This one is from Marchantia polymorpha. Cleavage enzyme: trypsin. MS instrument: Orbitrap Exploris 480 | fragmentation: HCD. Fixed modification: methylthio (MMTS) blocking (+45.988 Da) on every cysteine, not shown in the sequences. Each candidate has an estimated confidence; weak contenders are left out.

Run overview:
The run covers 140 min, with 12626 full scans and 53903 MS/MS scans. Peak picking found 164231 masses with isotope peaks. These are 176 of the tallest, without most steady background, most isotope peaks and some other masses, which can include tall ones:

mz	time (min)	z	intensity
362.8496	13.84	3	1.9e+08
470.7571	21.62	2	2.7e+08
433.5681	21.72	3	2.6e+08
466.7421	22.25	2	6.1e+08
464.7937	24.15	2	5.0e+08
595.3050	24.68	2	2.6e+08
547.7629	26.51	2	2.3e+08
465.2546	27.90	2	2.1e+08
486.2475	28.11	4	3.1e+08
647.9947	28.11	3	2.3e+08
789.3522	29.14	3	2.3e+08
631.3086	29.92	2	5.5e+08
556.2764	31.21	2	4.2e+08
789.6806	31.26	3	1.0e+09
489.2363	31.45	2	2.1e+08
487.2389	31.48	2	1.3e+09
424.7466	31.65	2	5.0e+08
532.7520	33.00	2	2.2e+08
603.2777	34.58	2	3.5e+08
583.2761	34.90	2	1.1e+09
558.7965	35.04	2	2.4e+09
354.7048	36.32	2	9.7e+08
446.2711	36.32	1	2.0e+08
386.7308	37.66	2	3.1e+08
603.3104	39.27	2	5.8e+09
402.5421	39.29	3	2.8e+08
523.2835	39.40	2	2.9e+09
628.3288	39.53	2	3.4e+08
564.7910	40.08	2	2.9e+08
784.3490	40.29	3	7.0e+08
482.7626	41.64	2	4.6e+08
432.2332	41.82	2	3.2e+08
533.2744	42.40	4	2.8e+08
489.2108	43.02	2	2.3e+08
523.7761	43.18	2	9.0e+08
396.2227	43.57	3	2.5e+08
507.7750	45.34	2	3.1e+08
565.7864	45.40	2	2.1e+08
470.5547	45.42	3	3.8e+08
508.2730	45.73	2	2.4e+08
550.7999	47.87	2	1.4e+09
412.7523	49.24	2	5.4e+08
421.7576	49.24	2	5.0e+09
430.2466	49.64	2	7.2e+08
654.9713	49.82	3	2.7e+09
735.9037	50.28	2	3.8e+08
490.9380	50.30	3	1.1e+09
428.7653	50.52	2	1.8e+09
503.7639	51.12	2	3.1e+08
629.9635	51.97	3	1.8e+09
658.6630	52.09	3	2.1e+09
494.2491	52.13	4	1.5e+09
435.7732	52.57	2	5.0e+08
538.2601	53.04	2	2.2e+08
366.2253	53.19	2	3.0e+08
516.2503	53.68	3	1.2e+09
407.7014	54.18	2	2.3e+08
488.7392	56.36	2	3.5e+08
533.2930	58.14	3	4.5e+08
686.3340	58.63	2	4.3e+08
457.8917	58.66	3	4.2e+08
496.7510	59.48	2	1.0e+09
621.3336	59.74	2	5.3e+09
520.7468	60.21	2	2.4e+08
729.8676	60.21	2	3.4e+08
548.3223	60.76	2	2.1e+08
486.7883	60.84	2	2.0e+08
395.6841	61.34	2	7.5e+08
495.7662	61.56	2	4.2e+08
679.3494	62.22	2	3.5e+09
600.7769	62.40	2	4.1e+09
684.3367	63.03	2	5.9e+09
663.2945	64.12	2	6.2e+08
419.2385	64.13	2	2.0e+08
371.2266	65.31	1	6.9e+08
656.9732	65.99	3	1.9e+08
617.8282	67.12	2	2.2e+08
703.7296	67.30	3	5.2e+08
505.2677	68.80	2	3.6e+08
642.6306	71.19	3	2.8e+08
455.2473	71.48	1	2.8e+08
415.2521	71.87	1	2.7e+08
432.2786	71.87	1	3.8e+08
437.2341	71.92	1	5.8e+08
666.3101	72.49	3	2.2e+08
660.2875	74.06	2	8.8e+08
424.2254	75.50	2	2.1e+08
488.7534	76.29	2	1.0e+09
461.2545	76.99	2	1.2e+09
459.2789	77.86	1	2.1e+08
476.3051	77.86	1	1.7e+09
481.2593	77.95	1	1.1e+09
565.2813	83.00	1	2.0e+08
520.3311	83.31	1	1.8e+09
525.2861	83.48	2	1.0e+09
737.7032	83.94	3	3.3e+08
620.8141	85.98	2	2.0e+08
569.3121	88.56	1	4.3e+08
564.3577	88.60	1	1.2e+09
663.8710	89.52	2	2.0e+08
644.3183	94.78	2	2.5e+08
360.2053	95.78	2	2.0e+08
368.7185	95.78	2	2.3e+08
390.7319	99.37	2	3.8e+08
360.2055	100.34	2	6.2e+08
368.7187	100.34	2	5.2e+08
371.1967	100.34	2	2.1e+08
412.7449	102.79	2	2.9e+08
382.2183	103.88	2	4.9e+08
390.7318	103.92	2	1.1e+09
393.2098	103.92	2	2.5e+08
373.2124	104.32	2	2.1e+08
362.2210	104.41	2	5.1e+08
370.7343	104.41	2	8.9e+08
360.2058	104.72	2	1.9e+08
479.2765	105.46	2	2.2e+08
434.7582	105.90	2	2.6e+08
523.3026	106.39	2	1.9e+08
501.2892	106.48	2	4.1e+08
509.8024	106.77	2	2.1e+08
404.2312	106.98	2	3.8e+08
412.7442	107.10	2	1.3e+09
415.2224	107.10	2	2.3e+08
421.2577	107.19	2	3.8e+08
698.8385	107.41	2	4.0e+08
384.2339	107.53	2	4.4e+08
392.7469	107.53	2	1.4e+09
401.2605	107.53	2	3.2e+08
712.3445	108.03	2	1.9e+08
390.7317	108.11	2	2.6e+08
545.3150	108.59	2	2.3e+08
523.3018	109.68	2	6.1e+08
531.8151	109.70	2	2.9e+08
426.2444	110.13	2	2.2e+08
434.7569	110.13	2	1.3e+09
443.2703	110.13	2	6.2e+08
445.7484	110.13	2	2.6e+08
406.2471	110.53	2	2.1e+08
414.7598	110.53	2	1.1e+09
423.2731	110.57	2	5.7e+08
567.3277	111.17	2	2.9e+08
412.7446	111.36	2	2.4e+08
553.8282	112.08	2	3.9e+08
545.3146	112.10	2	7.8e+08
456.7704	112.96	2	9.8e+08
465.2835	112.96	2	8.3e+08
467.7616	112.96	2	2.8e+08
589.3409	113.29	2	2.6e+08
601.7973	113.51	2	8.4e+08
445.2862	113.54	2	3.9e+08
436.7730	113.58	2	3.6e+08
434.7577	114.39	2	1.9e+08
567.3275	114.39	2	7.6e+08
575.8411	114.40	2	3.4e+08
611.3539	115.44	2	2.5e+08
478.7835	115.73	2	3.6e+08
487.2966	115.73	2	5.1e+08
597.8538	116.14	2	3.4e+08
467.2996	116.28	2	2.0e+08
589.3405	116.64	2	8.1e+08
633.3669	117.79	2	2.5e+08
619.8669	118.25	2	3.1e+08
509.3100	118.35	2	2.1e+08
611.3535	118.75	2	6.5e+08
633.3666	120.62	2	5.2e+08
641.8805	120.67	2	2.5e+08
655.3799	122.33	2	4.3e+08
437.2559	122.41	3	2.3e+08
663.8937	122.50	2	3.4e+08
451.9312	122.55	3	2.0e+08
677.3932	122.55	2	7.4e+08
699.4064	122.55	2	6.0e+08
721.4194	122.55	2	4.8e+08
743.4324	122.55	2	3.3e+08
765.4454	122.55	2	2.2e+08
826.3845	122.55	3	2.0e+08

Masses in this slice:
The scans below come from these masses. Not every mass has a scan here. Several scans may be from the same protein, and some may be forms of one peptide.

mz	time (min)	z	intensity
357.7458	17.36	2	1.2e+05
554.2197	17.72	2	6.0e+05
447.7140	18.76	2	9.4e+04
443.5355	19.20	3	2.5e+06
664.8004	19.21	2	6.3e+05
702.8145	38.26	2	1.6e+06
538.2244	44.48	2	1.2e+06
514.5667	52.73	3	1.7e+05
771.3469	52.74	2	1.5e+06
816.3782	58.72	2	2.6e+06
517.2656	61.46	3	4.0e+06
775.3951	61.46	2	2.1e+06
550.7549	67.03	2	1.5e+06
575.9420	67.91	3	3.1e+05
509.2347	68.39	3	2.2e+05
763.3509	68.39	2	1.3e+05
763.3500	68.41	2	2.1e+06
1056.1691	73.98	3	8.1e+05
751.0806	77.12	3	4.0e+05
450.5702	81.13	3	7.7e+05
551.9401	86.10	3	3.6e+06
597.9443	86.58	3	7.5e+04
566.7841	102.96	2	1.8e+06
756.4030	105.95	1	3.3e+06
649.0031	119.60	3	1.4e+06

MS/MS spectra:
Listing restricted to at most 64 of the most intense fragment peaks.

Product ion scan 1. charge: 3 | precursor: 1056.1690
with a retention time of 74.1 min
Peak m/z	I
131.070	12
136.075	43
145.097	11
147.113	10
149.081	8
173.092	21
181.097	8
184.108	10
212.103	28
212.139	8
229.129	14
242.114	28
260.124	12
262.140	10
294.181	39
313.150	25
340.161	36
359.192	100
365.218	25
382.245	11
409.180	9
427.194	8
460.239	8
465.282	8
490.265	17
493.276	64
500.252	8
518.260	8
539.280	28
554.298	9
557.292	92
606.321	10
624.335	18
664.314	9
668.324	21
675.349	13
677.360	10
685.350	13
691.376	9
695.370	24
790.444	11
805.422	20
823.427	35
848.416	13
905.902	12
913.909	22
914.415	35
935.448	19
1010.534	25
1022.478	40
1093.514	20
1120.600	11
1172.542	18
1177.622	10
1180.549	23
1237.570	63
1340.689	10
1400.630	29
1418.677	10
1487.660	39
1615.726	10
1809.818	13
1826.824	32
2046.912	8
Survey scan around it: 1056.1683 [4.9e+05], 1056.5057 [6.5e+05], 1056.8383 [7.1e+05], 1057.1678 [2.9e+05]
Putative peptide: TASAPPVAQPTVGYPNQSYGSASSYQPTPDK
How sure: confident
Fragment annotation: 136.075 is immonium Y, 145.097 is a2, 147.113 is y1, 173.092 is b2, 184.108 is internal PN-CO, 212.103 is internal PN, 242.114 is b3-H2O, 260.124 is b3, 262.140 is y2, 294.181 is internal PPV, 313.150 is b4-H2O, 340.161 is internal PNQ, 359.192 is y3, 365.218 is internal APPV, 427.194 is internal PNQS, 460.239 is y4, 493.276 is internal PPVAQ, 518.260 is internal PTVGY, 539.280 is y5-H2O, 557.292 is y5, 606.321 is b7-H2O, 624.335 is b7, 668.324 is y6-NH3, 677.360 is b8-H2O, 685.350 is y6, 695.370 is b8, 805.422 is b9-H2O, 823.427 is b9, 848.416 is y7, 913.909 is y17^2, 914.415 is y17^2 13C, 935.448 is y8, 1022.478 is y9, 1093.514 is y10, 1120.600 is b12, 1172.542 is y22^2, 1177.622 is b13, 1180.549 is y11, 1237.570 is y12, 1340.689 is b14, 1400.630 is y13, 1418.677 is y27^2, 1487.660 is y14, 1615.726 is y15, 1826.824 is y17, 2046.912 is y19

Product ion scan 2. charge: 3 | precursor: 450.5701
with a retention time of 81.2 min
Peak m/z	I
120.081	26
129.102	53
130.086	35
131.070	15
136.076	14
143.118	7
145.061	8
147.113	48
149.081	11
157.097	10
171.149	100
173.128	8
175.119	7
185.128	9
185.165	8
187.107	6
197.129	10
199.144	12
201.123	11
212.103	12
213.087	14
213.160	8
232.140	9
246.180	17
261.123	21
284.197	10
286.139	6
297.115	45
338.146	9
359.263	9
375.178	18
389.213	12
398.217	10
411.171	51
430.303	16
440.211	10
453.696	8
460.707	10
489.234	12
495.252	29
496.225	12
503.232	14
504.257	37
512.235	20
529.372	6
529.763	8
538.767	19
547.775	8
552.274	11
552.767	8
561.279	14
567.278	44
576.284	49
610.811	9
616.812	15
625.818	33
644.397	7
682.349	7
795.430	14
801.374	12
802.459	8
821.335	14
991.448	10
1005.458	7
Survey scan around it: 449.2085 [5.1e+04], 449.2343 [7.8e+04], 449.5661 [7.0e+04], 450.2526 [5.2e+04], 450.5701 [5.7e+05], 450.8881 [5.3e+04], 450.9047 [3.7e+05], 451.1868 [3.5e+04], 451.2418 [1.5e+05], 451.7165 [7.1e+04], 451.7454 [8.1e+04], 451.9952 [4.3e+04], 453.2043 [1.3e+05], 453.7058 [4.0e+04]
Putative peptide: VVGSPDLDVALVK plus a calcium ion in place of two protons (+37.947 Da), site not determined
How sure: probable
Fragment annotation: 129.102 is y1-H2O, 130.086 is y1-NH3, 145.061 is internal GS, 147.113 is y1, 157.097 is internal VG, 171.149 is a2, 185.128 is internal AL, 185.165 is internal LV-CO, 199.144 is b2, 213.087 is internal PD, 213.160 is internal LV, 246.180 is y2, 284.197 is internal VAL, 359.263 is y3, 389.213 is y7-H2O^2, 398.217 is y7^2, 430.303 is y4, 495.252 is y9-H2O^2, 504.257 is y9^2, 529.372 is y5, 538.767 is y10-H2O^2, 547.775 is y10^2, 567.278 is y11-H2O^2, 576.284 is y11^2, 616.812 is y12-H2O^2, 625.818 is y12^2, 682.349 is y6, 795.430 is y7, 821.335 is b8, 991.448 is b10

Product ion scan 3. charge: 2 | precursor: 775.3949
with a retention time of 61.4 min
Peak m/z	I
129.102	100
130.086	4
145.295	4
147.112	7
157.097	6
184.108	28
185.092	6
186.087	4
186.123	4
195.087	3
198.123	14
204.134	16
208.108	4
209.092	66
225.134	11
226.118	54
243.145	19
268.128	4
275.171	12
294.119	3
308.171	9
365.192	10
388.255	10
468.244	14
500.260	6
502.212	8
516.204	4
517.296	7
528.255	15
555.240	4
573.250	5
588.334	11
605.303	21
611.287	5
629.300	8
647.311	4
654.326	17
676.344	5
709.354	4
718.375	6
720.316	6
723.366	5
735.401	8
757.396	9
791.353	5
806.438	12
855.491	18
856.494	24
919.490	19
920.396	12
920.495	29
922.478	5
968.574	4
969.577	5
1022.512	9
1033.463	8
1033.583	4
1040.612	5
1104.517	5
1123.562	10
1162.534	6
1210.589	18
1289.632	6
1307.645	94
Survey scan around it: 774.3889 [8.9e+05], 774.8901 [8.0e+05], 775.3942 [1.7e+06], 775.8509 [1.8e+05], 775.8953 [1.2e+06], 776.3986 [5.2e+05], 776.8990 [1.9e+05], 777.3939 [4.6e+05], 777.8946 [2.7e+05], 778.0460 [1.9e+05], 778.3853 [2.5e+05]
Putative peptide: NKPSTTDAFAELAGK
How sure: confident
Fragment annotation: 129.102 is y1-H2O, 130.086 is y1-NH3, 147.112 is y1, 157.097 is internal PS-CO, 185.092 is internal PS, 186.123 is y2-H2O, 204.134 is y2, 225.134 is b2-H2O, 226.118 is b2-NH3, 243.145 is b2, 275.171 is y3, 388.255 is y4, 502.212 is internal PSTTD, 517.296 is y5, 573.250 is internal PSTTDA, 588.334 is y6, 654.326 is y13^2, 718.375 is y14^2, 735.401 is y7, 806.438 is y8, 1022.512 is y10, 1123.562 is y11, 1162.534 is b11, 1210.589 is y12, 1289.632 is y13-H2O, 1307.645 is y13

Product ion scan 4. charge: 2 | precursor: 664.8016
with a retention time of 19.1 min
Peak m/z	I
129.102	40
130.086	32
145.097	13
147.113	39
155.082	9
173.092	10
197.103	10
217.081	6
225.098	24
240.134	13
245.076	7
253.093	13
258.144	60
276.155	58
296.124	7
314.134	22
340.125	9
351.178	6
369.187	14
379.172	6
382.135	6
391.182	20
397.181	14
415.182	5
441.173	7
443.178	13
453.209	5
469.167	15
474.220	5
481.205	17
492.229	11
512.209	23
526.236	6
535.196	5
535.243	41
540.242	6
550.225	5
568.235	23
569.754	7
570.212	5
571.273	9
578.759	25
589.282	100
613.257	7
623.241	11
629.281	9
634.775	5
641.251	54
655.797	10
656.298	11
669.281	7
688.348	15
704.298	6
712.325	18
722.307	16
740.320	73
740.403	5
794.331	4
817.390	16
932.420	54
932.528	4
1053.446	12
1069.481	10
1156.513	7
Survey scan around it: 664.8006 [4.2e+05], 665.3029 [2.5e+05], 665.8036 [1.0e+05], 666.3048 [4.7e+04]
Putative peptide: ATSHDEVPTDEK
How sure: confident
Fragment annotation: 129.102 is y1-H2O, 130.086 is y1-NH3, 145.097 is a2, 147.113 is y1, 155.082 is b2-H2O, 173.092 is b2, 197.103 is internal SH-CO, 217.081 is internal TD, 225.098 is internal SH, 245.076 is internal DE, 253.093 is internal HD, 258.144 is y2-H2O, 276.155 is y2, 296.124 is internal PTD-H2O, 314.134 is internal PTD, 340.125 is internal SHD, 369.187 is a4, 379.172 is b4-H2O, 382.135 is internal HDE, 391.182 is y3, 397.181 is b4, 441.173 is internal TSHD, 443.178 is internal PTDE, 469.167 is internal SHDE, 474.220 is y4-H2O, 481.205 is internal HDEV, 492.229 is y4, 512.209 is b5, 526.236 is y9-H2O^2, 535.243 is y9^2, 569.754 is y10-H2O^2, 571.273 is y5-H2O, 578.759 is y10^2, 589.282 is y5, 613.257 is a6, 623.241 is b6-H2O, 629.281 is y11^2, 641.251 is b6, 655.797 is p-H2O^2, 656.298 is p-H2O^2 13C, 688.348 is y6, 712.325 is a7, 722.307 is b7-H2O, 740.320 is b7, 817.390 is y7, 932.420 is y8, 1053.446 is b10, 1069.481 is y9, 1156.513 is y10

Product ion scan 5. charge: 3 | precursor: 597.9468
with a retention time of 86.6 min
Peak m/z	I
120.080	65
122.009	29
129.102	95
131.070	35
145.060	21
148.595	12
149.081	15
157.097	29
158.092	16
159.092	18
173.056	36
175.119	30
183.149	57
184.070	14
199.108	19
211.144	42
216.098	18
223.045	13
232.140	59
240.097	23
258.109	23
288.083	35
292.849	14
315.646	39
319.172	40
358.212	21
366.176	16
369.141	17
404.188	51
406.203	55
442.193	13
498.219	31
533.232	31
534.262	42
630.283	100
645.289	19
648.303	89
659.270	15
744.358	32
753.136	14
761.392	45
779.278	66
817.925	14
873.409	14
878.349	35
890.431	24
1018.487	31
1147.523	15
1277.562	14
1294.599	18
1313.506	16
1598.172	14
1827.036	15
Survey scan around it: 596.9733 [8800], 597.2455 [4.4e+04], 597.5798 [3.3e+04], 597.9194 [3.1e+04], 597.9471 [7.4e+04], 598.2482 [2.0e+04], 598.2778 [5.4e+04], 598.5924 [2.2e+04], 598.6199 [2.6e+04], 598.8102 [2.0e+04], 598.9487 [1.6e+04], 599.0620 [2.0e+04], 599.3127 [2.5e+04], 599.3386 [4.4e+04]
Putative peptide: DGDPLFEQELNQSGSR
How sure: probable
Fragment annotation: 120.080 is immonium F, 145.060 is a2, 158.092 is y1-NH3, 173.056 is b2, 175.119 is y1, 183.149 is internal PL-CO, 211.144 is internal PL, 216.098 is internal QS, 240.097 is internal EQ-H2O, 258.109 is internal EQ, 288.083 is b3, 319.172 is y3, 358.212 is internal PLF, 406.203 is y4, 498.219 is b5, 534.262 is y5, 645.289 is b6, 648.303 is y6, 744.358 is y7-NH3, 761.392 is y7, 873.409 is y8-NH3, 890.431 is y8, 1018.487 is y9, 1147.523 is y10, 1294.599 is y11

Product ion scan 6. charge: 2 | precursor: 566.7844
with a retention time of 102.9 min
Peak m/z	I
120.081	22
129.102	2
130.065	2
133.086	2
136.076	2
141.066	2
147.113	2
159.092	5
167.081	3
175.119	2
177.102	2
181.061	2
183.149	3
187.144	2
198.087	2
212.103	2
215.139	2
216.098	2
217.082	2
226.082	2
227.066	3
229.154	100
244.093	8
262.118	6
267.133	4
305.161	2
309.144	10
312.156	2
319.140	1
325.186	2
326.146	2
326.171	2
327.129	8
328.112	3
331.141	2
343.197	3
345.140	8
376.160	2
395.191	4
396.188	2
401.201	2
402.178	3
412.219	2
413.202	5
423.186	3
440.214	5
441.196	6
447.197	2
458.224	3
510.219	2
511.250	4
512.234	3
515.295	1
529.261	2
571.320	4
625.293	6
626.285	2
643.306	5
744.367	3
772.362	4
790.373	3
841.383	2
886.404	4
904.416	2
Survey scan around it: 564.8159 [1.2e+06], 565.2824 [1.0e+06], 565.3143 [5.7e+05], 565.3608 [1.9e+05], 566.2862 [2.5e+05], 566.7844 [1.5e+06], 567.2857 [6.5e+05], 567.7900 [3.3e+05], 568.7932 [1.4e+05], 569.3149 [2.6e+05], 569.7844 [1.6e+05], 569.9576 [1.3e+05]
Putative peptide: QDTLAGGFNPL
How sure: confident
Fragment annotation: 120.081 is immonium F, 187.144 is internal TL-CO, 212.103 is internal NP, 215.139 is internal TL, 216.098 is a2, 217.082 is internal DT, 226.082 is b2-H2O, 227.066 is b2-NH3, 229.154 is y2, 244.093 is b2, 262.118 is internal FN, 319.140 is internal GFN, 325.186 is y3-H2O, 326.171 is y3-NH3, 327.129 is b3-H2O, 328.112 is b3-NH3, 343.197 is y3, 345.140 is b3, 376.160 is internal GGFN, 401.201 is internal DTLA, 440.214 is b4-H2O, 441.196 is b4-NH3, 458.224 is b4, 511.250 is b5-H2O, 512.234 is b5-NH3, 529.261 is b5, 625.293 is b7-H2O, 643.306 is b7, 772.362 is b8-H2O, 790.373 is b8, 886.404 is b9-H2O, 904.416 is b9

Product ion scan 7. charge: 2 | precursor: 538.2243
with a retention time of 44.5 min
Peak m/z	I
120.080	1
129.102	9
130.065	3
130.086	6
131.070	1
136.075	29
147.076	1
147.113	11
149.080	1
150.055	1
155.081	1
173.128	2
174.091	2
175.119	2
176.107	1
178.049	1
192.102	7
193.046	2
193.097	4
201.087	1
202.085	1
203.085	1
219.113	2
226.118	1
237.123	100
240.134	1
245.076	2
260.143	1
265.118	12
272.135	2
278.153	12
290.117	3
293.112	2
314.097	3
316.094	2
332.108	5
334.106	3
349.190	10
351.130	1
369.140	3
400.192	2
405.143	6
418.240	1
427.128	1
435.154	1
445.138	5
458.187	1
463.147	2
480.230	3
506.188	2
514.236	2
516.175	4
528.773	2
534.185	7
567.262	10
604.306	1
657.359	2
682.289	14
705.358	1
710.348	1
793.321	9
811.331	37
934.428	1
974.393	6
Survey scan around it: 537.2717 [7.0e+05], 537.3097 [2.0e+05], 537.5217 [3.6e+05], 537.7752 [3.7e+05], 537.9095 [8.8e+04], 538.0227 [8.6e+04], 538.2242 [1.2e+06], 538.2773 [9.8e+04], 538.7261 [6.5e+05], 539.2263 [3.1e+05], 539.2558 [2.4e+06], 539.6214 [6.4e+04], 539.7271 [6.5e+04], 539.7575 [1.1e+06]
Putative peptide: TYEDSMAMK
How sure: confident
Fragment annotation: 129.102 is y1-H2O, 130.086 is y1-NH3, 136.075 is immonium Y, 147.113 is y1, 203.085 is internal MA, 237.123 is a2, 245.076 is internal ED, 260.143 is y2-H2O, 265.118 is b2, 278.153 is y2, 290.117 is internal SMA, 293.112 is internal YE, 314.097 is internal EDS-H2O, 316.094 is internal DSM-H2O, 332.108 is internal EDS, 334.106 is internal DSM, 349.190 is y3, 405.143 is internal DSMA, 463.147 is internal EDSM, 480.230 is y4, 567.262 is y5, 682.289 is y6, 793.321 is y7-H2O, 811.331 is y7, 974.393 is y8

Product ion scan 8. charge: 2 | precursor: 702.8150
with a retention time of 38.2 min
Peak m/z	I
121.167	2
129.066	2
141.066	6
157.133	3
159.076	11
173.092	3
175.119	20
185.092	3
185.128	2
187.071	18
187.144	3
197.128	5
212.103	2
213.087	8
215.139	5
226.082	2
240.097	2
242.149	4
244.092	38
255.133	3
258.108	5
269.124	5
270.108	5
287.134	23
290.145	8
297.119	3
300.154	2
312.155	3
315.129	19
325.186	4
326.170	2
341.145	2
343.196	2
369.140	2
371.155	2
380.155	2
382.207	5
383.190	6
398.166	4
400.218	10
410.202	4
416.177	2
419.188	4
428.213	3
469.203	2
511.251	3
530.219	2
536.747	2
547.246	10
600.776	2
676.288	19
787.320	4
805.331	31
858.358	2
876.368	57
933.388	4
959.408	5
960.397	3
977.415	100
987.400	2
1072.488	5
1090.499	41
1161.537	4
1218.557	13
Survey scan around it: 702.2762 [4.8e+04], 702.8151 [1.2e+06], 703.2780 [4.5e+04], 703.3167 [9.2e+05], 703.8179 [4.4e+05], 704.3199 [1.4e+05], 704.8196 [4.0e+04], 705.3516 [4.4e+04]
Putative peptide: GEGALTAEEQEDR
How sure: confident
Fragment annotation: 129.066 is internal GA, 157.133 is internal AL-CO, 159.076 is a2, 173.092 is internal TA, 175.119 is y1, 185.128 is internal AL, 187.071 is b2, 187.144 is internal LT-CO, 197.128 is internal LT-H2O, 215.139 is internal LT, 226.082 is b3-H2O, 240.097 is internal EQ-H2O, 242.149 is internal GAL, 244.092 is b3, 258.108 is internal EQ, 287.134 is a4, 290.145 is y2, 297.119 is b4-H2O, 315.129 is b4, 343.196 is internal GALT, 400.218 is a5, 410.202 is b5-H2O, 419.188 is y3, 428.213 is b5, 511.251 is b6-H2O, 530.219 is y4-NH3, 536.747 is y9-H2O^2, 547.246 is y4, 600.776 is y11-H2O^2, 676.288 is y5, 787.320 is y6-H2O, 805.331 is y6, 858.358 is y7-H2O, 876.368 is y7, 959.408 is y8-H2O, 960.397 is y8-NH3, 977.415 is y8, 1072.488 is y9-H2O, 1090.499 is y9, 1161.537 is y10, 1218.557 is y11

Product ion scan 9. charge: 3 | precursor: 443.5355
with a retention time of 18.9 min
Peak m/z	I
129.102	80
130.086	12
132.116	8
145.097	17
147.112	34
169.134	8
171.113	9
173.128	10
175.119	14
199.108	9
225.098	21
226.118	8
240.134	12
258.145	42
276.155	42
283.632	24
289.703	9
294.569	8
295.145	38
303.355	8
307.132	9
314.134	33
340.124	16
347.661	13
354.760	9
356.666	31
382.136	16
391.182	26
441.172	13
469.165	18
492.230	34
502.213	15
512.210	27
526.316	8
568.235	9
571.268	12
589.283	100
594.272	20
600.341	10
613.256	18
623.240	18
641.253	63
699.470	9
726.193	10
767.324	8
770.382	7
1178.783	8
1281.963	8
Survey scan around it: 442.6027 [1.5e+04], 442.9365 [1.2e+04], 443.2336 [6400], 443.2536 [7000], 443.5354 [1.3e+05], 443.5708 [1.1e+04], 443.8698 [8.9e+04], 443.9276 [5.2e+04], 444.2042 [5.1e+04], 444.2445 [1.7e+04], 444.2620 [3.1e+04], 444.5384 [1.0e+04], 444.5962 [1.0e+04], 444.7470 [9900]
The same neutral mass as scan 4, in a different charge state and at about the same time. The peaks in common include that scan's b5, b6, y1, y2, y3, y4 and y5.
Putative peptide: ATSHDEVPTDEK
How sure: confident
Fragment annotation: 129.102 is y1-H2O, 130.086 is y1-NH3, 145.097 is a2, 147.112 is y1, 171.113 is internal PT-CO, 199.108 is internal PT, 225.098 is internal SH, 258.145 is y2-H2O, 276.155 is y2, 295.145 is y5^2, 314.134 is internal PTD, 340.124 is internal SHD, 382.136 is internal HDE, 391.182 is y3, 441.172 is internal TSHD, 469.165 is internal SHDE, 492.230 is y4, 512.210 is b5, 571.268 is y5-H2O, 589.283 is y5, 613.256 is a6, 623.240 is b6-H2O, 641.253 is b6

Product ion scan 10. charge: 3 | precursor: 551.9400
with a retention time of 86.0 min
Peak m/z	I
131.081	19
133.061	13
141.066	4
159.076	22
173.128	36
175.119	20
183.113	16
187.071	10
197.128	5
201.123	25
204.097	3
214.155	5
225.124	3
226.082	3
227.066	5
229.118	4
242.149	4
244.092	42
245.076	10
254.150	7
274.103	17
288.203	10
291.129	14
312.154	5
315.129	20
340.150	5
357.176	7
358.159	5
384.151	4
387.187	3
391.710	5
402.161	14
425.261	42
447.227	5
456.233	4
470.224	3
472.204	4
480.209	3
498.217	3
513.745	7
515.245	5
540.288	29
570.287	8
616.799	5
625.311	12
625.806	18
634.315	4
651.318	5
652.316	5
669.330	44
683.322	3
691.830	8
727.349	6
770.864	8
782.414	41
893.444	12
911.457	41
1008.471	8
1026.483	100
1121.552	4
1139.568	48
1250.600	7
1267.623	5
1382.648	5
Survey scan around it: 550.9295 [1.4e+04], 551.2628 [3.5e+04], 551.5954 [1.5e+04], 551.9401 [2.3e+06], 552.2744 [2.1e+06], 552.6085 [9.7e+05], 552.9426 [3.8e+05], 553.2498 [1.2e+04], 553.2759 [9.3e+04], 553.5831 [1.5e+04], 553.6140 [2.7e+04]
Putative peptide: ISADQLDELEDHLR
How sure: confident
Fragment annotation: 131.081 is internal SA-CO, 141.066 is internal SA-H2O, 159.076 is internal SA, 173.128 is a2, 175.119 is y1, 183.113 is b2-H2O, 187.071 is internal AD, 201.123 is b2, 214.155 is internal QL-CO, 227.066 is internal DE-H2O, 229.118 is internal LD, 242.149 is internal QL, 244.092 is internal DQ, 245.076 is internal DE, 254.150 is b3-H2O, 274.103 is internal SAD, 288.203 is y2, 315.129 is internal ADQ, 340.150 is internal LDE-H2O, 357.176 is internal DQL, 358.159 is internal LDE, 387.187 is b4, 391.710 is y6^2, 402.161 is internal SADQ, 425.261 is y3, 447.227 is y7-H2O^2, 456.233 is y7^2, 472.204 is internal DQLD, 498.217 is b5-NH3, 513.745 is y8^2, 515.245 is b5, 540.288 is y4, 570.287 is y9^2, 625.311 is y10-H2O^2, 625.806 is y10-NH3^2, 634.315 is y10^2, 651.318 is y5-H2O, 669.330 is y5, 683.322 is y11-NH3^2, 691.830 is y11^2, 727.349 is y12^2, 770.864 is y13^2, 782.414 is y6, 893.444 is y7-H2O, 911.457 is y7, 1008.471 is y8-H2O, 1026.483 is y8, 1121.552 is y9-H2O, 1139.568 is y9, 1250.600 is y10-NH3, 1267.623 is y10, 1382.648 is y11

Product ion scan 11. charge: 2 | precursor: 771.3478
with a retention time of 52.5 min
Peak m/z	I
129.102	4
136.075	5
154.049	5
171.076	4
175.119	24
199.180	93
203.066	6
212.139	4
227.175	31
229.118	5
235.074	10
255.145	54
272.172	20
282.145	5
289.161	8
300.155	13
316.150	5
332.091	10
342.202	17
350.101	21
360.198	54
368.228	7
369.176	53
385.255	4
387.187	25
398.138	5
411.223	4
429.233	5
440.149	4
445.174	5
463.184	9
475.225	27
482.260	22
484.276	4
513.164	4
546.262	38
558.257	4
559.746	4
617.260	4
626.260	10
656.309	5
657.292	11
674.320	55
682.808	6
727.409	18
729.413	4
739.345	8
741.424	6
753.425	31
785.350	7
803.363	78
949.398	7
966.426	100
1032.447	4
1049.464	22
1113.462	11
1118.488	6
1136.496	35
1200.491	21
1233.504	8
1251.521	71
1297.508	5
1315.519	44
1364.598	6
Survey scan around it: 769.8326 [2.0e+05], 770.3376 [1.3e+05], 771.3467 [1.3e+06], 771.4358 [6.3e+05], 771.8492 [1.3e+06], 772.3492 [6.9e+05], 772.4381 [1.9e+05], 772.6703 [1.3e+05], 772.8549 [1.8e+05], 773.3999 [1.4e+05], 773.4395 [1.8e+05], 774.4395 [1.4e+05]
Putative peptide: LLDSM(+15.99)YEQADANR
How sure: confident
Fragment annotation: 136.075 is immonium Y, 175.119 is y1, 199.180 is a2, 203.066 is internal DS, 227.175 is b2, 229.118 is internal LD, 235.074 is internal SM(+15.99), 289.161 is y2, 316.150 is internal LDS, 332.091 is internal DSM(+15.99)-H2O, 342.202 is b3, 350.101 is internal DSM(+15.99), 360.198 is y3, 398.138 is internal SM(+15.99)Y, 411.223 is b4-H2O, 429.233 is b4, 440.149 is internal M(+15.99)YE, 463.184 is internal LDSM(+15.99), 475.225 is y4, 513.164 is internal DSM(+15.99)Y, 546.262 is y5, 558.257 is b5-H2O, 656.309 is y6-H2O, 657.292 is y6-NH3, 674.320 is y6, 739.345 is p-CH4SO^2, 785.350 is y7-H2O, 803.363 is y7, 949.398 is y8-NH3, 966.426 is y8, 1049.464 is b9-H2O, 1113.462 is y9, 1136.496 is y10-CH4SO, 1200.491 is y10, 1251.521 is y11-CH4SO, 1297.508 is y11-H2O, 1315.519 is y11, 1364.598 is y12-CH4SO

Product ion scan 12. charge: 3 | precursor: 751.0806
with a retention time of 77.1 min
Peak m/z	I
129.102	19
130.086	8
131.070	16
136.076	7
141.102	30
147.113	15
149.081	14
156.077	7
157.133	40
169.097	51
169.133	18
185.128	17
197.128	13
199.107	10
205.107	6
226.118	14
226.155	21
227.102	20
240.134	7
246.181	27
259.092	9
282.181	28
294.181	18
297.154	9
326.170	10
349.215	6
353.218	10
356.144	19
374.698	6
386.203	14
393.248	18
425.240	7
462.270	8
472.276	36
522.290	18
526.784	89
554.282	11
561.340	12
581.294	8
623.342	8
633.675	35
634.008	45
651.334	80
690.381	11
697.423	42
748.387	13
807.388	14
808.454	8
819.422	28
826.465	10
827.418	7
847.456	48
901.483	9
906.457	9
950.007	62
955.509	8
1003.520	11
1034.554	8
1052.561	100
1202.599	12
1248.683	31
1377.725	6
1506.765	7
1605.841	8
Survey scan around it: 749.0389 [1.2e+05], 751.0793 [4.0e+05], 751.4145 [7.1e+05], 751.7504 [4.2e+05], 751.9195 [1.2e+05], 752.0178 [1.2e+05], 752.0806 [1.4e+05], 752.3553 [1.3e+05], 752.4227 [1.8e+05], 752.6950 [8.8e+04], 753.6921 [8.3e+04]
Putative peptide: ALPAPPVVEEPVPEEPKPEVK
How sure: confident
Fragment annotation: 129.102 is y1-H2O, 130.086 is y1-NH3, 141.102 is internal PA-CO, 147.113 is y1, 157.133 is a2, 169.097 is internal PA, 169.133 is internal PV-CO, 185.128 is b2, 197.128 is internal PV, 199.107 is internal EP-CO, 226.155 is internal PK, 227.102 is internal EP, 246.181 is y2, 259.092 is internal EE, 282.181 is b3, 294.181 is internal PPV, 326.170 is internal EPV, 349.215 is y6^2, 353.218 is b4, 356.144 is internal EEP, 393.248 is internal PPVV, 425.240 is internal PVVE, 462.270 is internal PAPPV, 472.276 is y4, 522.290 is internal PPVVE, 526.784 is y9^2, 554.282 is internal PVVEE, 561.340 is internal PAPPVV, 581.294 is internal PEEPK, 651.334 is internal PPVVEE, 697.423 is y6, 808.454 is y7-H2O, 826.465 is y7, 901.483 is y16^2, 950.007 is y17^2, 955.509 is y8, 1003.520 is b19^2, 1034.554 is y9-H2O, 1052.561 is y9, 1248.683 is y11, 1377.725 is y12, 1506.765 is y13, 1605.841 is y14

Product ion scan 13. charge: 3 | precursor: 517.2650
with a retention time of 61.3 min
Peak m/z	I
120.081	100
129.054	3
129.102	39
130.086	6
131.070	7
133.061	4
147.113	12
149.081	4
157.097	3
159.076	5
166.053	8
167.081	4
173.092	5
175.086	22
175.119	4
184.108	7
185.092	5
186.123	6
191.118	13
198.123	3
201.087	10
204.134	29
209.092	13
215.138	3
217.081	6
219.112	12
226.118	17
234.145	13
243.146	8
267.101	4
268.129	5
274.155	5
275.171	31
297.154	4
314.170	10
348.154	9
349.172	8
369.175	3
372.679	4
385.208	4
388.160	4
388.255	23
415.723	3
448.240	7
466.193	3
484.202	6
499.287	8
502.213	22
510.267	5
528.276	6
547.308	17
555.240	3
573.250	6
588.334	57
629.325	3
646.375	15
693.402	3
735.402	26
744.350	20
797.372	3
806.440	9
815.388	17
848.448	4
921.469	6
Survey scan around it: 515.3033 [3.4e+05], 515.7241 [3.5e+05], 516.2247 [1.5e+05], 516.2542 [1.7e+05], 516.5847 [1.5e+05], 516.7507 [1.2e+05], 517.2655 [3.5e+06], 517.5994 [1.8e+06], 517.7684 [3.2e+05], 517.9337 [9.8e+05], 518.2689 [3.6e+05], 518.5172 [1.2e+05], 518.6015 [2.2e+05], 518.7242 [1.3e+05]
Same neutral mass as scan 3, in a different charge state and at about the same time. Shared peaks include scan 3's b2, y1, y2, y3, y4, y6, y7 and y8.
Putative peptide: NKPSTTDAFAELAGK
How sure: confident
Fragment annotation: 120.081 is immonium F, 129.102 is y1-H2O, 130.086 is y1-NH3, 147.113 is y1, 157.097 is internal PS-CO, 167.081 is internal PS-H2O, 173.092 is internal AE-CO, 185.092 is internal PS, 186.123 is y2-H2O, 191.118 is internal AF-CO, 201.087 is internal AE, 204.134 is y2, 217.081 is internal TD, 219.112 is internal AF, 226.118 is b2-NH3, 243.146 is b2, 275.171 is y3, 314.170 is internal AEL, 348.154 is internal FAE, 372.679 is b7^2, 385.208 is internal AELA, 388.255 is y4, 499.287 is y5-H2O, 502.213 is internal PSTTD, 510.267 is b5-H2O, 528.276 is b5, 573.250 is internal PSTTDA, 588.334 is y6, 629.325 is b6, 735.402 is y7, 744.350 is b7, 797.372 is b8-H2O, 806.440 is y8, 815.388 is b8, 921.469 is y9

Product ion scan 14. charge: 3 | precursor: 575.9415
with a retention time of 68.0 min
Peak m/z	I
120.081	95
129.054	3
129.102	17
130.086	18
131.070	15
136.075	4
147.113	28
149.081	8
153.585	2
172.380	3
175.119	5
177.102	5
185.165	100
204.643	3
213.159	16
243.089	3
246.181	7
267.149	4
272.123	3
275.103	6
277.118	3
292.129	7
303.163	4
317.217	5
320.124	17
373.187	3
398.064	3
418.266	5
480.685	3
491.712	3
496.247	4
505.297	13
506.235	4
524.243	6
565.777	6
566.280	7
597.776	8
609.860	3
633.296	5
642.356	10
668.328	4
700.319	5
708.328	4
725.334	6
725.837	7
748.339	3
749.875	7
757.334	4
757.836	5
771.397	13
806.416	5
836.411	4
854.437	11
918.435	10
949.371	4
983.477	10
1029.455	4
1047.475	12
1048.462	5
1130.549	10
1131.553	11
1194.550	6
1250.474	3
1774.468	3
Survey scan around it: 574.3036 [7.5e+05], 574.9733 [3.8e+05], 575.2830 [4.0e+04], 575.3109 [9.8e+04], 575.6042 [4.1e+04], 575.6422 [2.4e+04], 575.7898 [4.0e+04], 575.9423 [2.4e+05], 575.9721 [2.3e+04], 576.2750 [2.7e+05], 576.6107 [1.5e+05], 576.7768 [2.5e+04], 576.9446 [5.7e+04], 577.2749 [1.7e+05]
Putative peptide: LVDGFFEM(+15.99)EHSTAVK
How sure: confident
Fragment annotation: 120.081 is immonium F, 129.102 is y1-H2O, 130.086 is y1-NH3, 147.113 is y1, 185.165 is a2, 213.159 is b2, 246.181 is y2, 272.123 is internal VDG, 277.118 is internal FE, 317.217 is y3, 320.124 is internal DGF, 418.266 is y4, 505.297 is y5, 524.243 is y9^2, 565.777 is y10-CH4SO^2, 566.280 is y10-CH4SO^2 13C, 597.776 is y10^2, 642.356 is y6, 725.334 is y13-CH4SO^2, 725.837 is y13-CH4SO^2 13C, 757.334 is y13^2, 757.836 is y13^2 13C, 771.397 is y7, 854.437 is y8-CH4SO, 918.435 is y8, 983.477 is y9-CH4SO, 1047.475 is y9, 1130.549 is y10-CH4SO, 1131.553 is y10-CH4SO 13C, 1194.550 is y10

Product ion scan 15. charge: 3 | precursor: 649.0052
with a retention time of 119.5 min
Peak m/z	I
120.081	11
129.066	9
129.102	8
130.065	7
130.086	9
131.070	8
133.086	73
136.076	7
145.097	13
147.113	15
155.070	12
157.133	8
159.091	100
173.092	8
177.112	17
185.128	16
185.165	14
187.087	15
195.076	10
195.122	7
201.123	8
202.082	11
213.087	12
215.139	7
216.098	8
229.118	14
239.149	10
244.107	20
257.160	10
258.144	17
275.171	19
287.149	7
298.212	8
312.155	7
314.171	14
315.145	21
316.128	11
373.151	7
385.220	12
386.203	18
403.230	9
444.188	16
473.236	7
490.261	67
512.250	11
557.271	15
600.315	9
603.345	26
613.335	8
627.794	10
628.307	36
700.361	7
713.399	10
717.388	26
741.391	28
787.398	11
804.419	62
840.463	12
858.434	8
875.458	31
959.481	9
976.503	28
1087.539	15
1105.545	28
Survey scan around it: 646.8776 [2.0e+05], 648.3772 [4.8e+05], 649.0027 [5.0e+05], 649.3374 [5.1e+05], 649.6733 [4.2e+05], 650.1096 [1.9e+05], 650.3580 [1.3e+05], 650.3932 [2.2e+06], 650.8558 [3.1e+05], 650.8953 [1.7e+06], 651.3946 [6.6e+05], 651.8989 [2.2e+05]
Putative peptide: AGWELALVETASNLSQQK
How sure: confident
Fragment annotation: 129.066 is b2, 129.102 is y1-H2O, 130.086 is y1-NH3, 145.097 is internal TA-CO, 147.113 is y1, 157.133 is internal LA-CO, 159.091 is immonium W, 173.092 is internal TA, 185.128 is internal LA, 201.123 is internal LS, 202.082 is internal SN, 216.098 is internal SQ, 229.118 is internal VE, 244.107 is internal GW, 257.160 is y2-H2O, 258.144 is y2-NH3, 275.171 is y2, 287.149 is a3, 298.212 is internal LAL, 314.171 is internal ELA, 315.145 is b3, 316.128 is internal WE, 373.151 is internal GWE, 385.220 is y3-H2O, 386.203 is y3-NH3, 403.230 is y3, 444.188 is b4, 473.236 is y4-NH3, 490.261 is y4, 557.271 is b5, 600.315 is a6, 603.345 is y5, 628.307 is b6, 700.361 is y6-NH3, 713.399 is a7, 717.388 is y6, 741.391 is b7, 787.398 is y7-NH3, 804.419 is y7, 840.463 is b8, 858.434 is y8-NH3, 875.458 is y8, 959.481 is y9-NH3, 976.503 is y9, 1087.539 is y10-H2O, 1105.545 is y10

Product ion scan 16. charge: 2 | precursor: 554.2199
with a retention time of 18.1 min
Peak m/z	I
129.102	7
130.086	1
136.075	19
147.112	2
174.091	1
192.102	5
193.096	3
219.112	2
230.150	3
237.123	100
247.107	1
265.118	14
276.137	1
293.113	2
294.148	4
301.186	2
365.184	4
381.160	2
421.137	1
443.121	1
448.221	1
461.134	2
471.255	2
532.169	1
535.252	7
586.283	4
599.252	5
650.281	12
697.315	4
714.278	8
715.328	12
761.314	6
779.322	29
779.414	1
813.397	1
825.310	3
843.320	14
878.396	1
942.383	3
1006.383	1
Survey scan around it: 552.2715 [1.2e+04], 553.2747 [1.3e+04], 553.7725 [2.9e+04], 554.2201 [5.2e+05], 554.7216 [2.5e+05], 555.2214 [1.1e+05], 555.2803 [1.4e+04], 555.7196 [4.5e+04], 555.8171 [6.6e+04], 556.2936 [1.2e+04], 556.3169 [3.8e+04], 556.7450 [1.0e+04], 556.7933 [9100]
Relative to scan 7, this peptide measures about 31.99 Da heavier. Recurring here: that scan's b2 and y1. Shifted by that mass: scan 7's y5 to 599.252, y6 to 714.278, y7 to 843.320, y8 to 1006.383.
Putative peptide: TYEDSM(+15.99)AM(+15.99)K
How sure: confident
Fragment annotation: 129.102 is y1-H2O, 130.086 is y1-NH3, 136.075 is immonium Y, 147.112 is y1, 230.150 is y2-CH4SO, 237.123 is a2, 247.107 is b2-H2O, 265.118 is b2, 276.137 is y2-H2O, 293.113 is internal YE, 294.148 is y2, 301.186 is y3-CH4SO, 365.184 is y3, 421.137 is internal DSM(+15.99)A, 448.221 is y4-CH4SO, 535.252 is y5-CH4SO, 599.252 is y5, 650.281 is y6-CH4SO, 714.278 is y6, 779.322 is y7-CH4SO, 825.310 is y7-H2O, 843.320 is y7, 942.383 is y8-CH4SO, 1006.383 is y8

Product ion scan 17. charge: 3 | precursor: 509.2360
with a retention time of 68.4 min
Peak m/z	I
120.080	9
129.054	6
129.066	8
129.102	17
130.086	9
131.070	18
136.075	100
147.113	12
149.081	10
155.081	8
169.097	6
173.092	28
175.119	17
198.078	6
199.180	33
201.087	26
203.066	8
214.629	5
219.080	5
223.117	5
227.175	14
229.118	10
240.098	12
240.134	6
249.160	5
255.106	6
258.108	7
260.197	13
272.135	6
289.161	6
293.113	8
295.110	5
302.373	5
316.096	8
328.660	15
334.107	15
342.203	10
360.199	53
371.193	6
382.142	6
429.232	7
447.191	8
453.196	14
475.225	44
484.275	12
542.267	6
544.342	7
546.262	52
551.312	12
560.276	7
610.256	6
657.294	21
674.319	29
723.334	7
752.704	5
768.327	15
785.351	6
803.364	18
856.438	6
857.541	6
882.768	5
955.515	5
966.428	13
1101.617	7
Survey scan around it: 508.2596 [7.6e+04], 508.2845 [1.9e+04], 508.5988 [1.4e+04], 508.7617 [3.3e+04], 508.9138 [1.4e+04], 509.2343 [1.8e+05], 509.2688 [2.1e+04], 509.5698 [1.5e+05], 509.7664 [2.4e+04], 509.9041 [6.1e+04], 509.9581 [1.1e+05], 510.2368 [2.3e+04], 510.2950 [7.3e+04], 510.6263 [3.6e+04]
Relative to scan 11, the neutral mass is about 15.99 Da lighter. The peaks in common include that scan's y1, y2, y3, y4, y5, y6, y7 and y8.
Putative peptide: LLDSMYEQADANR
How sure: confident
Fragment annotation: 136.075 is immonium Y, 175.119 is y1, 199.180 is a2, 203.066 is internal DS, 219.080 is internal SM, 227.175 is b2, 229.118 is internal LD, 240.098 is internal EQ-H2O, 258.108 is internal EQ, 272.135 is y2-NH3, 289.161 is y2, 293.113 is internal YE, 295.110 is internal MY, 316.096 is internal DSM-H2O, 328.660 is y6-H2O^2, 334.107 is internal DSM, 342.203 is b3, 360.199 is y3, 382.142 is internal SMY, 429.232 is b4, 447.191 is internal LDSM, 475.225 is y4, 542.267 is b5-H2O, 546.262 is y5, 560.276 is b5, 657.294 is y6-NH3, 674.319 is y6, 723.334 is b6, 785.351 is y7-H2O, 803.364 is y7, 966.428 is y8

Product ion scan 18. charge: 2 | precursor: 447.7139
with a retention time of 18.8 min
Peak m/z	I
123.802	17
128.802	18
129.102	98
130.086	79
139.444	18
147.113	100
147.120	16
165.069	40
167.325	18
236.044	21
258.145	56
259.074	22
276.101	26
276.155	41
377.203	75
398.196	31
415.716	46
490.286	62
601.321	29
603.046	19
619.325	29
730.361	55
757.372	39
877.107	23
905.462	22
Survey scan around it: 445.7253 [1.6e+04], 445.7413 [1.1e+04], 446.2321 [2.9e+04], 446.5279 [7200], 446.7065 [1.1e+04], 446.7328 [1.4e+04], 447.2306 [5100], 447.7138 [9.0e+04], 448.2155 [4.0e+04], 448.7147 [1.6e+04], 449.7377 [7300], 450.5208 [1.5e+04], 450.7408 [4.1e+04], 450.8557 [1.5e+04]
Putative peptide: M(+15.99)QELTEK
How sure: confident
Fragment annotation: 129.102 is y1-H2O, 130.086 is y1-NH3, 147.113 is y1, 258.145 is y2-H2O, 259.074 is b2-NH3, 276.101 is b2, 276.155 is y2, 377.203 is y3, 415.716 is p-CH4SO^2, 490.286 is y4, 601.321 is y5-H2O, 619.325 is y5, 730.361 is y6-NH3

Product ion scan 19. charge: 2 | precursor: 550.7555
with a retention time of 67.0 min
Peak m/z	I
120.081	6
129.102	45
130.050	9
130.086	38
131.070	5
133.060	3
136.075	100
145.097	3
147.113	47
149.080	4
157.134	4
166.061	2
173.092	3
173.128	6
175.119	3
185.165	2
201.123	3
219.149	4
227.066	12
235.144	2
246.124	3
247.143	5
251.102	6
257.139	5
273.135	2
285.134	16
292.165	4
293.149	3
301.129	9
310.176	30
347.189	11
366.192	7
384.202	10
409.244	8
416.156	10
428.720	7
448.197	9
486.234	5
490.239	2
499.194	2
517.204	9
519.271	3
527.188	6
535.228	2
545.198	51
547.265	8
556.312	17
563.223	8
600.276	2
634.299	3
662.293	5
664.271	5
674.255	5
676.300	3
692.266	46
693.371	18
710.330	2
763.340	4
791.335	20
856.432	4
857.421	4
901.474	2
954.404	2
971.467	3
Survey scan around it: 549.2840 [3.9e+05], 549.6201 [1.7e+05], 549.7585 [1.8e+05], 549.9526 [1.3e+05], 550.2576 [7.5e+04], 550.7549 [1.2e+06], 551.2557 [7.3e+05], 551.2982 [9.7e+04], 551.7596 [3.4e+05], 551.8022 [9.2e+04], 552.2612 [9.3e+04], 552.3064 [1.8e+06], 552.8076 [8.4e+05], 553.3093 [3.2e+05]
Putative peptide: (+42.01)-SDYHFVYK
How sure: confident
Fragment annotation: 120.081 is immonium F, 129.102 is y1-H2O, 130.050 is b1, 130.086 is y1-NH3, 136.075 is immonium Y, 147.113 is y1, 219.149 is internal FV-CO, 227.066 is b2-H2O, 247.143 is internal FV, 257.139 is internal HF-CO, 273.135 is internal YH-CO, 285.134 is internal HF, 292.165 is y2-H2O, 293.149 is y2-NH3, 301.129 is internal YH, 310.176 is y2, 347.189 is y5^2, 384.202 is internal HFV, 409.244 is y3, 416.156 is internal DYH, 428.720 is y6^2, 448.197 is internal YHF, 486.234 is y7^2, 517.204 is a4, 527.188 is b4-H2O, 545.198 is b4, 547.265 is internal YHFV, 556.312 is y4, 563.223 is internal DYHF, 664.271 is a5, 674.255 is b5-H2O, 692.266 is b5, 693.371 is y5, 763.340 is a6, 791.335 is b6, 856.432 is y6, 954.404 is b7, 971.467 is y7

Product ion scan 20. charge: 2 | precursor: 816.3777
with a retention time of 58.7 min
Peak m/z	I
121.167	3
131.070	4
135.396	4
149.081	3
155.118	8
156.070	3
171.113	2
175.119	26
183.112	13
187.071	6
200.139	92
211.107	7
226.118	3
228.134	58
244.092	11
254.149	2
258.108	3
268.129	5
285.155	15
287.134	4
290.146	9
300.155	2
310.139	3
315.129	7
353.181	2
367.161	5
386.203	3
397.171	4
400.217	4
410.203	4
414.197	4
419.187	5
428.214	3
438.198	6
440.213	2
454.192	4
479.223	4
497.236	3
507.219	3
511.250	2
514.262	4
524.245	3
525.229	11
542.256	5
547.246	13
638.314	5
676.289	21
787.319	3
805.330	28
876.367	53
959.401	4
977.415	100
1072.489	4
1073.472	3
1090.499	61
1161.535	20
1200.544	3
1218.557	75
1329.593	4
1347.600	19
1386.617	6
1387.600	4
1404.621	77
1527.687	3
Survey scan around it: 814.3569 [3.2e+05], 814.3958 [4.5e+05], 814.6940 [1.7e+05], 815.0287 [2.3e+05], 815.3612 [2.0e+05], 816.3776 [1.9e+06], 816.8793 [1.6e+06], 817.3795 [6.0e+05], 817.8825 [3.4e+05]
Relative to scan 8, the neutral mass is about 227.13 Da heavier. Recurring here: that scan's y4, y5, y6, y7, y8, y9, y10 and y11. Shifted by that mass: that scan's b2 to 414.197 (b4 here), b4 to 542.256 (b6 here).
Putative peptide: NLGEGALTAEEQEDR
How sure: confident
Fragment annotation: 171.113 is internal LG, 175.119 is y1, 187.071 is internal GE, 200.139 is a2, 211.107 is b2-NH3, 228.134 is b2, 244.092 is internal GEG, 258.108 is internal EQ, 268.129 is b3-NH3, 285.155 is b3, 290.146 is y2, 300.155 is internal LGE, 315.129 is internal GEGA, 386.203 is a4, 397.171 is b4-NH3, 414.197 is b4, 419.187 is y3, 454.192 is b5-NH3, 514.262 is a6, 524.245 is b6-H2O, 525.229 is b6-NH3, 542.256 is b6, 547.246 is y4, 638.314 is b7-NH3, 676.289 is y5, 787.319 is y6-H2O, 805.330 is y6, 876.367 is y7, 959.401 is y8-H2O, 977.415 is y8, 1072.489 is y9-H2O, 1073.472 is y9-NH3, 1090.499 is y9, 1161.535 is y10, 1200.544 is y11-H2O, 1218.557 is y11, 1329.593 is y12-H2O, 1347.600 is y12, 1386.617 is y13-H2O, 1387.600 is y13-NH3, 1404.621 is y13

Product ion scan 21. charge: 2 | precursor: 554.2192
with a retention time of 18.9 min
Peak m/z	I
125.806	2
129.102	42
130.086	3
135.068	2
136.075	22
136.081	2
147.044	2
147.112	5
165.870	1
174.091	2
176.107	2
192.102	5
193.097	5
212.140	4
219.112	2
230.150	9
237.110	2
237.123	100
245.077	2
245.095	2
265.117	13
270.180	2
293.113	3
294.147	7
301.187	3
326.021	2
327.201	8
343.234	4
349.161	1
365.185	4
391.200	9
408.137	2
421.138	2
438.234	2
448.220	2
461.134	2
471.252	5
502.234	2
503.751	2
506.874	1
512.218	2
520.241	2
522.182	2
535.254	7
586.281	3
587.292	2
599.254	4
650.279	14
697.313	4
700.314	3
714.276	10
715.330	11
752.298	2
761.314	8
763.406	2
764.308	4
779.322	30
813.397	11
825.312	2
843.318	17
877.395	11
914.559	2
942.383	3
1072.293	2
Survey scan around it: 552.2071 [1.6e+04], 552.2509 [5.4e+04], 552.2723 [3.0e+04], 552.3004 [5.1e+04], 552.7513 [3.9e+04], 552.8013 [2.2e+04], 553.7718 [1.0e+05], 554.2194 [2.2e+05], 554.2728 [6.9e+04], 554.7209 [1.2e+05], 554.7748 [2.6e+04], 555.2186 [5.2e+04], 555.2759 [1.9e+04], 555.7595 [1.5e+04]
The same precursor as scan 16. Shared peaks include scan 16's b2, y1, y2, y3, y5, y6 and y7.
Putative peptide: TYEDSM(+15.99)AM(+15.99)K
How sure: confident
Fragment annotation: 129.102 is y1-H2O, 130.086 is y1-NH3, 136.075 is immonium Y, 147.112 is y1, 230.150 is y2-CH4SO, 237.123 is a2, 245.077 is internal ED, 265.117 is b2, 293.113 is internal YE, 294.147 is y2, 301.187 is y3-CH4SO, 365.185 is y3, 408.137 is internal YED, 421.138 is internal DSM(+15.99)A, 448.220 is y4-CH4SO, 512.218 is y4, 535.254 is y5-CH4SO, 599.254 is y5, 650.279 is y6-CH4SO, 714.276 is y6, 779.322 is y7-CH4SO, 825.312 is y7-H2O, 843.318 is y7, 942.383 is y8-CH4SO

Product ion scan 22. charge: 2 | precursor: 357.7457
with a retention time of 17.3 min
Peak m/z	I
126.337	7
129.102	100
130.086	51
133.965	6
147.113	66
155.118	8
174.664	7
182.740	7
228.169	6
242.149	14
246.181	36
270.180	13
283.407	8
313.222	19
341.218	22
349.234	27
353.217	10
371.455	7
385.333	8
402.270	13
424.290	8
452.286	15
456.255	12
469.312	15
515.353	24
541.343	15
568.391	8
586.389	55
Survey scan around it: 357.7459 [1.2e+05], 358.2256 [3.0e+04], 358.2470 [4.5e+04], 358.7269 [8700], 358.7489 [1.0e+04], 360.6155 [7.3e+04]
Putative peptide: KALGVVK
How sure: confident
Fragment annotation: 129.102 is y1-H2O, 130.086 is y1-NH3, 147.113 is y1, 228.169 is y2-H2O, 242.149 is internal ALG, 246.181 is y2, 270.180 is internal LGV, 313.222 is b3, 341.218 is internal ALGV, 349.234 is p-NH3^2, 353.217 is b4-NH3, 402.270 is y4, 452.286 is b5-NH3, 469.312 is b5, 515.353 is y5, 586.389 is y6

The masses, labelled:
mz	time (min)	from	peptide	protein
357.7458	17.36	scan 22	KALGVVK	ENTH domain-containing protein (A0A176VMN3)
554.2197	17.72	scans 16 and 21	TYEDSM(+15.99)AM(+15.99)K	ENTH domain-containing protein (A0A176VMN3)
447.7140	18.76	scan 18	M(+15.99)QELTEK	Phosducin domain-containing protein (A0A176W9W9)
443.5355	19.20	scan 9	ATSHDEVPTDEK	ENTH domain-containing protein (A0A176VMN3)
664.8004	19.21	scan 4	ATSHDEVPTDEK	ENTH domain-containing protein (A0A176VMN3)
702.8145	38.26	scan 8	GEGALTAEEQEDR	ENTH domain-containing protein (A0A176VMN3)
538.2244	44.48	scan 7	TYEDSMAMK	ENTH domain-containing protein (A0A176VMN3)
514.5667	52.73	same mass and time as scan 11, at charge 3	LLDSM(+15.99)YEQADANR	ENTH domain-containing protein (A0A176VMN3)
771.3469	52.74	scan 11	LLDSM(+15.99)YEQADANR	ENTH domain-containing protein (A0A176VMN3)
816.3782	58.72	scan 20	NLGEGALTAEEQEDR	ENTH domain-containing protein (A0A176VMN3)
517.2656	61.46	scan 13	NKPSTTDAFAELAGK	ENTH domain-containing protein (A0A176VMN3)
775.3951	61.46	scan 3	NKPSTTDAFAELAGK	ENTH domain-containing protein (A0A176VMN3)
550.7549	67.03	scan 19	(+42.01)-SDYHFVYK	Phosducin domain-containing protein (A0A176W9W9)
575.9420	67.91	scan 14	LVDGFFEM(+15.99)EHSTAVK	ENTH domain-containing protein (A0A176VMN3)
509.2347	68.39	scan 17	LLDSMYEQADANR	ENTH domain-containing protein (A0A176VMN3)
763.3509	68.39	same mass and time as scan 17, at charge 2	LLDSMYEQADANR	ENTH domain-containing protein (A0A176VMN3)
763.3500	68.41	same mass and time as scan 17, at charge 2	LLDSMYEQADANR	ENTH domain-containing protein (A0A176VMN3)
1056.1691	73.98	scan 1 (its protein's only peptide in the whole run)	TASAPPVAQPTVGYPNQSYGSASSYQPTPDK	Vta1/callose synthase N-terminal domain-containing protein (A0A176VHN6) (rests on one peptide)
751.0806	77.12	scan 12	ALPAPPVVEEPVPEEPKPEVK	ENTH domain-containing protein (A0A176VMN3)
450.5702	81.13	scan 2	VVGSPDLDVALVK with a calcium ion in place of two protons (+37.947 Da) (unlocalised)	ENTH domain-containing protein (A0A176VMN3)
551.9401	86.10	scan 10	ISADQLDELEDHLR	ENTH domain-containing protein (A0A176VMN3)
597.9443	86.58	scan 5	DGDPLFEQELNQSGSR	ENTH domain-containing protein (A0A176VMN3)
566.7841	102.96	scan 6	QDTLAGGFNPL	ENTH domain-containing protein (A0A176VMN3)
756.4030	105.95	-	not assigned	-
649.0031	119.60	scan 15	AGWELALVETASNLSQQK	ENTH domain-containing protein (A0A176VMN3)

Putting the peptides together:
- Scans 2, 3, 4, 5, 6, 7, 8, 9, 10, 11, 12, 13, 14, 15, 16, 17, 20, 21 and 22: 14 peptides of ENTH domain-containing protein (AXG93_3271s1420, A0A176VMN3). These scans cover residues 10-16, 26-50, 99-114, 281-295, 334-347, 375-404, 415-429 and 455-511 of its 762 residues.
- Scans 18 and 19: 2 peptides of Phosducin domain-containing protein (AXG93_2789s1220, A0A176W9W9). These scans cover residues 2-9 and 87-93 of its 250 residues.